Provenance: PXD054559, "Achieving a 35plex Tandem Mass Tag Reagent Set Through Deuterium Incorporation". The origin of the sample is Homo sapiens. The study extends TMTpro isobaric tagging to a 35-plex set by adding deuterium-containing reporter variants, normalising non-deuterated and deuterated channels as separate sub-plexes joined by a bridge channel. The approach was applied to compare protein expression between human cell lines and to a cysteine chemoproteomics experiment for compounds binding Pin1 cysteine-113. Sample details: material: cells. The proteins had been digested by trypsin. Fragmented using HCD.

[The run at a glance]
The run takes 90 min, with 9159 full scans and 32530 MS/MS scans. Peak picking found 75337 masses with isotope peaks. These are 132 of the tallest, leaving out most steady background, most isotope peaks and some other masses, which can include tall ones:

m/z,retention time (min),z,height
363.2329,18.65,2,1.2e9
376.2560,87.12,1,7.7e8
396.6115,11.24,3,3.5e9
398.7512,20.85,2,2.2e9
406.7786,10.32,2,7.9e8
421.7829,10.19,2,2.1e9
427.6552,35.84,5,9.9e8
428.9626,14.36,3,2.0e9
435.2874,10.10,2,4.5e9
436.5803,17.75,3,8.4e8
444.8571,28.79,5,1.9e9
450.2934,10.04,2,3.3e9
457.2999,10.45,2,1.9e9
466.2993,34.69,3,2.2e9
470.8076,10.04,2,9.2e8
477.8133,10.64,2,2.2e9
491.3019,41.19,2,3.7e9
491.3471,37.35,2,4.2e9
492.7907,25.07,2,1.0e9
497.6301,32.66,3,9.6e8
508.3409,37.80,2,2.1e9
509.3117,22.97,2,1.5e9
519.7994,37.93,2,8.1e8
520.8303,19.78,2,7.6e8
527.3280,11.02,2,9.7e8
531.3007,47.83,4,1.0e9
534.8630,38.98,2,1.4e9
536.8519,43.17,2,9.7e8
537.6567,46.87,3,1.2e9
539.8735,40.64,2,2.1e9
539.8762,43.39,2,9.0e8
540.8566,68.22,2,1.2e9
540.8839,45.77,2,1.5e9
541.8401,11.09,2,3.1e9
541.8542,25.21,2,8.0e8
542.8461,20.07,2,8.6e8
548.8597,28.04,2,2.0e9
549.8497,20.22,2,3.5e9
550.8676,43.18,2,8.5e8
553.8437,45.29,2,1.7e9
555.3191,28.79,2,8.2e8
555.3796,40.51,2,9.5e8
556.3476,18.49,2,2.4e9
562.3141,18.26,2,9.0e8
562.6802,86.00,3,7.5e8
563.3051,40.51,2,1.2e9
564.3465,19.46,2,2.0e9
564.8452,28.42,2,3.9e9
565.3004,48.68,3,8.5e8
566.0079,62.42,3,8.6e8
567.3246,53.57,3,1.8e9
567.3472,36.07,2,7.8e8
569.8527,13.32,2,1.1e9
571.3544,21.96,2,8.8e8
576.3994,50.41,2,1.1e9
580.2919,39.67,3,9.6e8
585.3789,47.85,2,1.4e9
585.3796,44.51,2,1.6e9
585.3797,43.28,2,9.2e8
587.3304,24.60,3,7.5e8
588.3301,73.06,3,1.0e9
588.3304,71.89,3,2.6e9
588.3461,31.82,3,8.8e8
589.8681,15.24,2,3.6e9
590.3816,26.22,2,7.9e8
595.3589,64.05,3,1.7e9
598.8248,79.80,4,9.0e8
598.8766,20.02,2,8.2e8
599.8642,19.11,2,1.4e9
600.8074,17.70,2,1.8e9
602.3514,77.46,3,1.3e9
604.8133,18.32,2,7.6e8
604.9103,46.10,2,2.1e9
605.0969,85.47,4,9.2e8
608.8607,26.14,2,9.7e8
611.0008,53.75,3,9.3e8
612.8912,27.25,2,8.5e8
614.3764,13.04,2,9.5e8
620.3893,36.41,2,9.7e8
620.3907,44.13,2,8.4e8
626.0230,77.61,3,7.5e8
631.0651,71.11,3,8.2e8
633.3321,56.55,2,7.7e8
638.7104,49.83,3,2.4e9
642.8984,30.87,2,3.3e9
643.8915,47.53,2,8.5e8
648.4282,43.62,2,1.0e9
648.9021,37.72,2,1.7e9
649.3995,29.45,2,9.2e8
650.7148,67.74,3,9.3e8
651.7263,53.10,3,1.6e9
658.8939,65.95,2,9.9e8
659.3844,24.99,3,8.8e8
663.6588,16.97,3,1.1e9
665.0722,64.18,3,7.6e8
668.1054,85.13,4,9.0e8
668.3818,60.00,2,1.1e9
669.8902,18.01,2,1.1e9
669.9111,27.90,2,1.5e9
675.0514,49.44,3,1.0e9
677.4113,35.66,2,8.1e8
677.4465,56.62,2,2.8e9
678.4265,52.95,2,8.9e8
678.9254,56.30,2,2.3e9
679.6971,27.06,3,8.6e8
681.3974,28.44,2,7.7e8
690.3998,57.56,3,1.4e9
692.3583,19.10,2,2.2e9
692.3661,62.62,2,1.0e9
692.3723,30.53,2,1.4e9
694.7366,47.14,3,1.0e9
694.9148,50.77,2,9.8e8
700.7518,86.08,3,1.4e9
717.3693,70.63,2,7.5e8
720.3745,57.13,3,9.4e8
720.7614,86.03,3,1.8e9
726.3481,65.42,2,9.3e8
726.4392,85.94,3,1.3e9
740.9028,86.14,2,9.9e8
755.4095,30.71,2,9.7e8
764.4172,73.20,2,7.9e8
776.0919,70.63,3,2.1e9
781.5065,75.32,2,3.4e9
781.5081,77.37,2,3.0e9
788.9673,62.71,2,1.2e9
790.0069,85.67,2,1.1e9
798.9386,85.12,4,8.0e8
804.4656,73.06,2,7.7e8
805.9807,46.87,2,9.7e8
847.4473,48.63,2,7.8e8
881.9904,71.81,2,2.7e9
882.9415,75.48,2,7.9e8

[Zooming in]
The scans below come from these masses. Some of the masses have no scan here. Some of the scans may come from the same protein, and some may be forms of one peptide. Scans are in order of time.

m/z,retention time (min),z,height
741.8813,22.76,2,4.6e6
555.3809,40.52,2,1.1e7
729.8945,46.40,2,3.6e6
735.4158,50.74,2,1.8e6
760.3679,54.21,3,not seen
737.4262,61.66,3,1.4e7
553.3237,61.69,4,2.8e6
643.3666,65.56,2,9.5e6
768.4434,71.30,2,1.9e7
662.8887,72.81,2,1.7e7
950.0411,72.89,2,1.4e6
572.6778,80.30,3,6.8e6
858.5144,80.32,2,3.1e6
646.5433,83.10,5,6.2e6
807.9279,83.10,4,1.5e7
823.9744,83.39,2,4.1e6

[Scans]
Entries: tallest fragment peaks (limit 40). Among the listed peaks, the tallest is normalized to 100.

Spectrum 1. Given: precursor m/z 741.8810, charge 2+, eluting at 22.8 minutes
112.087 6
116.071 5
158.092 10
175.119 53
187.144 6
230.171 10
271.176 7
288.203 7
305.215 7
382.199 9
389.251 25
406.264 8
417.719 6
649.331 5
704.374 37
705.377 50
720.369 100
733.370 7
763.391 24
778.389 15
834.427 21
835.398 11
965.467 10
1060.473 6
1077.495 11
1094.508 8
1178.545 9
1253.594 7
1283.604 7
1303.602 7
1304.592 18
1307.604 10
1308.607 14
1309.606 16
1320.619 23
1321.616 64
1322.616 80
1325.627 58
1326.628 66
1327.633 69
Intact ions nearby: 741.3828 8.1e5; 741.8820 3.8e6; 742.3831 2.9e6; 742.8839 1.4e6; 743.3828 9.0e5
Best hit: (tmtpro)-TNQDAMETLR
Estimated probability: 99%
From: Partitioning defective 3 homolog (PARD3, Q8TEW0)
Annotation: imm R-NH3 (112.087), y(1)-NH3 (158.092), y(1) (175.119), y(2)-NH3 (271.176), y(2) (288.203), whole tag (305.215), y(3) (389.251), b(1) (406.264), y(5) (649.331), y(6) (720.369), parent-NH3++ (733.370), b(4) (763.391), b(5) (834.427), y(7) (835.398), b(6) (965.467), y(9)-NH3 (1060.473), y(9) (1077.495), b(7) (1094.508)

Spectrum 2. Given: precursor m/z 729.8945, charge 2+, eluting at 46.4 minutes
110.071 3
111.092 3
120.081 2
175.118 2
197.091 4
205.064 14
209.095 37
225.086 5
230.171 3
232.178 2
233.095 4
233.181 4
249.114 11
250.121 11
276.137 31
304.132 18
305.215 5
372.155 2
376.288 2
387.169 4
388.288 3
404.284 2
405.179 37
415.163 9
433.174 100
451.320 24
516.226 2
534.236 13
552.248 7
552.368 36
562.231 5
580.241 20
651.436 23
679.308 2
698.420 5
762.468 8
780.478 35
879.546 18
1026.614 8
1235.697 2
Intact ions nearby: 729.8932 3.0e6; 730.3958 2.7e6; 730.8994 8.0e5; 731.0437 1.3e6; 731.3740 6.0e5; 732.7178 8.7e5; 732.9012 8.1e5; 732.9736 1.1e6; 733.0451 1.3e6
Best hit: unassigned

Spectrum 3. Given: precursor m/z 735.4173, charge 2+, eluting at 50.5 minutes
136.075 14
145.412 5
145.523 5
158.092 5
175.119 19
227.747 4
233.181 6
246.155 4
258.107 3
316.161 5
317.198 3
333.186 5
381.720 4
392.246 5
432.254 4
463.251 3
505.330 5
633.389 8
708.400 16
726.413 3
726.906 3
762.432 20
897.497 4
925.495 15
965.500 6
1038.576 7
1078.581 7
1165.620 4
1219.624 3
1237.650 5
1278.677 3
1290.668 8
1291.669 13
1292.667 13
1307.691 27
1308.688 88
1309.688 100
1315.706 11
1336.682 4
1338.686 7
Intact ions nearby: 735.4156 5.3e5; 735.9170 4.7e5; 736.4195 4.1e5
Best hit: (tmtpro)-SLQEYIVSAR
Estimated probability: 99%
From: Isoform 2 of Glycerol-3-phosphate acyltransferase 2, mitochondrial (GPAT2, Q6NUI2-3) (or a close relative)
Annotation: imm Y (136.075), y(1)-NH3 (158.092), y(1) (175.119), y(2) (246.155), y(3)-NH3 (316.161), y(3) (333.186), b(1) (392.246), y(4) (432.254), internal YIVS (463.251), b(2) (505.330), b(3) (633.389), y(6) (708.400), parent-H2O++ (726.413), parent-NH3++ (726.906), b(4) (762.432), a(5) (897.497), b(5) (925.495), y(8) (965.500), b(6) (1038.576), y(9) (1078.581), b(9)-NH3 (1278.677)

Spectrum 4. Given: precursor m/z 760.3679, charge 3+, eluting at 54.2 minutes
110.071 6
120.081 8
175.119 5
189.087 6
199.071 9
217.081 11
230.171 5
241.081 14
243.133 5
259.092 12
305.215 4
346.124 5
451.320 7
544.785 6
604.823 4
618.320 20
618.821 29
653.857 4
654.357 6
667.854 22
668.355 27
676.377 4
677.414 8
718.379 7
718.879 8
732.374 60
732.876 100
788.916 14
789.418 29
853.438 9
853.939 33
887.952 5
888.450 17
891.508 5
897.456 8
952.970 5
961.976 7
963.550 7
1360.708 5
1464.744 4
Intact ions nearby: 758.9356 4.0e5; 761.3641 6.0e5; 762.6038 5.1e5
Best hit: none found

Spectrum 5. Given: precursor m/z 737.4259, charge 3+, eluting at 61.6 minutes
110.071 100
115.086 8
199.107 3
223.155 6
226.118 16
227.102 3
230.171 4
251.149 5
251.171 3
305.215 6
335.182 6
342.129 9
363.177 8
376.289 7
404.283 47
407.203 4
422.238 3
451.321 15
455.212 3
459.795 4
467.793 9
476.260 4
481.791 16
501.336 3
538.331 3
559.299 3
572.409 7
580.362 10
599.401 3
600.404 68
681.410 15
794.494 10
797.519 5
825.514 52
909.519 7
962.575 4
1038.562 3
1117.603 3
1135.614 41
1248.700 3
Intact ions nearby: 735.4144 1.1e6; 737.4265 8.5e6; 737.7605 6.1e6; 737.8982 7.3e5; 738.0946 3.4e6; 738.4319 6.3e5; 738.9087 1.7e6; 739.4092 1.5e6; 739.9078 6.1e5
Best hit: (tmtpro)-VPVPQHLPEDLTEK(tmtpro)
Estimated probability: 99%
From: Pogo transposable element with KRAB domain (POGK, Q9P215)
Annotation: imm H (110.071), internal PE-CO (199.107), internal HL-CO (223.155), internal PQ (226.118), internal PE (227.102), internal HL (251.149), whole tag (305.215), internal PED (342.129), internal PQH (363.177), a(1) (376.289), b(1) (404.283), internal PVPQ (422.238), y(1) (451.321), internal LPED (455.212), internal PQHL (476.260), b(6)++ (481.791), b(2) (501.336), b(7)++ (538.331), internal PVPQH (559.299), a(3) (572.409), y(2) (580.362), b(3) (600.404), y(3) (681.410), y(4) (794.494), a(5) (797.519), b(5) (825.514), y(5) (909.519), b(6) (962.575), y(6) (1038.562), y(7)-H2O (1117.603), y(7) (1135.614), y(8) (1248.700)

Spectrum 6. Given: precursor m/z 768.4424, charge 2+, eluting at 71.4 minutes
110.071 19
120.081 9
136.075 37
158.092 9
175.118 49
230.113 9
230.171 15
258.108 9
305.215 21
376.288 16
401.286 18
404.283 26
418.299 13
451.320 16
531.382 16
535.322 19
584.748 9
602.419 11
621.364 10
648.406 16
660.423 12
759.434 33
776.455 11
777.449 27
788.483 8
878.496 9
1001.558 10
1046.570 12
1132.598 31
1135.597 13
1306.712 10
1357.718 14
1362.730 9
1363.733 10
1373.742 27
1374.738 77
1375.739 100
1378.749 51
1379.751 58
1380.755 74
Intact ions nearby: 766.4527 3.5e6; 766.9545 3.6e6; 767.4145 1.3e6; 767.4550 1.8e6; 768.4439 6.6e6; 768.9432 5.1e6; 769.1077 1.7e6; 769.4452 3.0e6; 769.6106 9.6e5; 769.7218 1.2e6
Best hit: (tmtpro)-VMLETQELLR
Estimated probability: 99%
From: Partitioning defective 3 homolog (PARD3, Q8TEW0)
Annotation: y(1)-NH3 (158.092), y(1) (175.118), whole tag (305.215), a(1) (376.288), y(3) (401.286), b(1) (404.283), b(2) (535.322), b(3) (648.406), y(6) (759.434), b(4) (777.449), b(5) (878.496), y(8) (1001.558), y(9) (1132.598), b(7) (1135.597)

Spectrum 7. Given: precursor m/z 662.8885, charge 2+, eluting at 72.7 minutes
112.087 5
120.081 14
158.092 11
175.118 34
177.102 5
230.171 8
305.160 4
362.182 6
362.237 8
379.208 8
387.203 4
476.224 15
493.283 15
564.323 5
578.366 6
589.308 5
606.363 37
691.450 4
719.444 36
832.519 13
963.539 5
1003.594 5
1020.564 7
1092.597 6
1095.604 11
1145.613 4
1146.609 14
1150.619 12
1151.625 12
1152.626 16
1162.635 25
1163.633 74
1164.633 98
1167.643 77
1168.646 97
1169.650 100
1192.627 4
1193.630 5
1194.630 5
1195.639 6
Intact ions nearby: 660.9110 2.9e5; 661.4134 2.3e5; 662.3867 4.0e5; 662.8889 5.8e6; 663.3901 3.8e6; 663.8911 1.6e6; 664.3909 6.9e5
Best hit: (tmtpro)-GMLILNGFR
Estimated probability: 99%
From: Pogo transposable element with KRAB domain (POGK, Q9P215)
Annotation: imm R-NH3 (112.087), imm F (120.081), y(1)-NH3 (158.092), y(1) (175.118), y(2)-NH3 (305.160), y(3)-NH3 (362.182), b(1) (362.237), y(3) (379.208), y(4)-NH3 (476.224), b(2) (493.283), a(3) (578.366), y(5)-NH3 (589.308), b(3) (606.363), a(4) (691.450), b(4) (719.444), b(5) (832.519), y(8) (963.539), b(7) (1003.594)

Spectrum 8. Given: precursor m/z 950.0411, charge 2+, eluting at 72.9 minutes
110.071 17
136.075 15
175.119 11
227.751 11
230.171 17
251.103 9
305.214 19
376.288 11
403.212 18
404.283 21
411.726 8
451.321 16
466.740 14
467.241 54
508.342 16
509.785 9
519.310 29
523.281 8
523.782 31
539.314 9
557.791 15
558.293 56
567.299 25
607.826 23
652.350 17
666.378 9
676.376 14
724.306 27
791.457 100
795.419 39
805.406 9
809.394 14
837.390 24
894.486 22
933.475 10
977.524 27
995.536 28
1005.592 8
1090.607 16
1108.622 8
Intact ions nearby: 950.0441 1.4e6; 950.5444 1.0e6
Best hit: (tmtpro)-VDFEVTIPGEGK(tmtpro)
Estimated probability: 99%
From: Protein argonaute-1 (AGO1, Q9UL18)
Annotation: whole tag (305.214), a(1) (376.288), b(1) (404.283), y(1) (451.321), y(2) (508.342), b(2) (519.310), b(3) (666.378), y(5) (791.457), b(4) (795.419), b(5) (894.486), b(6)-H2O (977.524), b(6) (995.536), y(7) (1005.592), b(7)-H2O (1090.607), b(7) (1108.622)

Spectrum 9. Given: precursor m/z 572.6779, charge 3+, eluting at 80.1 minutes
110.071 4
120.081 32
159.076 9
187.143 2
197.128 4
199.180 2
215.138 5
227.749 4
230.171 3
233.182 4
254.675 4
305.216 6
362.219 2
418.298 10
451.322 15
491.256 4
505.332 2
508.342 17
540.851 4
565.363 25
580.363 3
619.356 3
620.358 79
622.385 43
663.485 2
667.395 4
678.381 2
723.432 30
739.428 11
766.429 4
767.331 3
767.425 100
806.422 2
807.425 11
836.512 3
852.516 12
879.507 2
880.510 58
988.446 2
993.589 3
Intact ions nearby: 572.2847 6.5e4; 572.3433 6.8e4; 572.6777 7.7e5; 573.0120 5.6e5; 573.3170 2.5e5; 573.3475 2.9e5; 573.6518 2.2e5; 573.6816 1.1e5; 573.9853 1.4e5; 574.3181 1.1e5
Best hit: (tmtpro)-LSDFLITGGGK(tmtpro)
Estimated probability: 99%
From: Signal-induced proliferation-associated 1-like protein 1 (SIPA1L1, O43166)
Annotation: imm F (120.081), internal TG (159.076), internal IT-CO (187.143), internal IT-H2O (197.128), internal IT (215.138), y(2)++ (254.675), whole tag (305.216), y(5)++ (362.219), b(1) (418.298), y(1) (451.322), b(2) (505.332), y(2) (508.342), y(3) (565.363), b(3) (620.358), y(4) (622.385), y(5) (723.432), a(4) (739.428), b(4) (767.425), y(6) (836.512), a(5) (852.516), b(5) (880.510), b(6) (993.589)

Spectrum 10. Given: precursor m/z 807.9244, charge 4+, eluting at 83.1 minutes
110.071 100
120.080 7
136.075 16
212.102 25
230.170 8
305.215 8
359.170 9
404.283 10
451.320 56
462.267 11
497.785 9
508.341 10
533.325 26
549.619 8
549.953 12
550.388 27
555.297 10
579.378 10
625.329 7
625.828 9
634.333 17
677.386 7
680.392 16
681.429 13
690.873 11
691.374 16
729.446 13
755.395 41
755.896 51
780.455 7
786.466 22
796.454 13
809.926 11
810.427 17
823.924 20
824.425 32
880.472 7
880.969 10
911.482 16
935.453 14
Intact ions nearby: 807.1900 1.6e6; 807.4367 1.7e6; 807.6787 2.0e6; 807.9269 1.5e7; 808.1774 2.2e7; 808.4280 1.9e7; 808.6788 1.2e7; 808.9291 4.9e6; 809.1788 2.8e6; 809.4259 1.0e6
Best hit: (tmtpro)-VEPVGHADTGLEHIPNFSLDDMVK(tmtpro)
Estimated probability: 99%
From: Partitioning defective 3 homolog (PARD3, Q8TEW0)
Annotation: imm H (110.071), imm F (120.080), internal PN (212.102), whole tag (305.215), internal PNF (359.170), b(1) (404.283), y(1) (451.320), b(6)++ (462.267), b(7)++ (497.785), b(2) (533.325), b(13)+++ (549.619), b(13)+++ M+1 (549.953), y(2) (550.388), b(8)++ (555.297), b(10)-H2O++ (625.329), b(10)-H2O++ M+1 (625.828), b(10)++ (634.333), y(3) (681.429), b(11)++ (690.873), b(11)++ M+1 (691.374), b(4) (729.446), b(12)++ (755.395), b(12)++ M+1 (755.896), b(5) (786.466), y(4) (796.454), b(13)++ (823.924), b(13)++ M+1 (824.425), b(14)++ (880.472), b(14)++ M+1 (880.969), y(5) (911.482)

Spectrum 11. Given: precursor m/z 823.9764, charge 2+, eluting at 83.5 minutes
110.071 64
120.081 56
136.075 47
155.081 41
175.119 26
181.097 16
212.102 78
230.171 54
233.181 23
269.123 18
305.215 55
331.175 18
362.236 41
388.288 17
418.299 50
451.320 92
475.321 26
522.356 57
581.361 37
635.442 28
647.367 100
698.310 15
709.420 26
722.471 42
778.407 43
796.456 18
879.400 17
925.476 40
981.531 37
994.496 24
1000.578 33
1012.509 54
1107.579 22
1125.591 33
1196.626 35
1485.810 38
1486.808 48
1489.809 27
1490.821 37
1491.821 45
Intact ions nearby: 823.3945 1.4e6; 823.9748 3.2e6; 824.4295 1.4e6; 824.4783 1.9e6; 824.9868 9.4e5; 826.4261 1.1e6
Best hit: (tmtpro)-GLGDMFSLAK(tmtpro)
Estimated probability: 99%
From: a variant or close relative of Partitioning defective 3 homolog (PARD3, Q8TEW0)
Annotation: imm F (120.081), whole tag (305.215), b(1) (362.236), y(1) (451.320), b(2) (475.321), y(2) (522.356), y(3) (635.442), b(4) (647.367), y(4) (722.471), b(5) (778.407), b(6) (925.476), b(7)-H2O (994.496), y(6) (1000.578), b(7) (1012.509), b(8)-H2O (1107.579), b(8) (1125.591), b(9) (1196.626)

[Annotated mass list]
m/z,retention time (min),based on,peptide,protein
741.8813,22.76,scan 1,(tmtpro)-TNQDAMETLR,PARD3
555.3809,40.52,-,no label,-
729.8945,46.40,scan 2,no label,-
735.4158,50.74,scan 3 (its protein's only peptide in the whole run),(tmtpro)-SLQEYIVSAR,GPAT2 (or a close relative) (rests on one peptide)
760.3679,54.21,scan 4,no label,-
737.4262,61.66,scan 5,(tmtpro)-VPVPQHLPEDLTEK(tmtpro),POGK
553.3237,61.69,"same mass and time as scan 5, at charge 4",(tmtpro)-VPVPQHLPEDLTEK(tmtpro),POGK
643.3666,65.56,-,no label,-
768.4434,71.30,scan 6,(tmtpro)-VMLETQELLR,PARD3
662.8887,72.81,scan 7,(tmtpro)-GMLILNGFR,POGK
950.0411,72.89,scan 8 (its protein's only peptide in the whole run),(tmtpro)-VDFEVTIPGEGK(tmtpro),AGO1 (rests on one peptide)
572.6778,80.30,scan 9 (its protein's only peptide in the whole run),(tmtpro)-LSDFLITGGGK(tmtpro),SIPA1L1 (rests on one peptide)
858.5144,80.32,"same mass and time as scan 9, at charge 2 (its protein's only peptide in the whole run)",(tmtpro)-LSDFLITGGGK(tmtpro),SIPA1L1 (rests on one peptide)
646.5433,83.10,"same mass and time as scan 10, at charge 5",(tmtpro)-VEPVGHADTGLEHIPNFSLDDMVK(tmtpro),PARD3
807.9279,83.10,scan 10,(tmtpro)-VEPVGHADTGLEHIPNFSLDDMVK(tmtpro),PARD3
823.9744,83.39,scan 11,(tmtpro)-GLGDMFSLAK(tmtpro),a variant or close relative of PARD3

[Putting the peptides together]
- Scans 1, 6, 10 and 11: 4 peptides of Partitioning defective 3 homolog (PARD3, Q8TEW0) or of its close relatives.
- Scans 5 and 7: 2 peptides of Pogo transposable element with KRAB domain (POGK, Q9P215). These scans cover residues 325-338 and 466-474 of its 609 residues.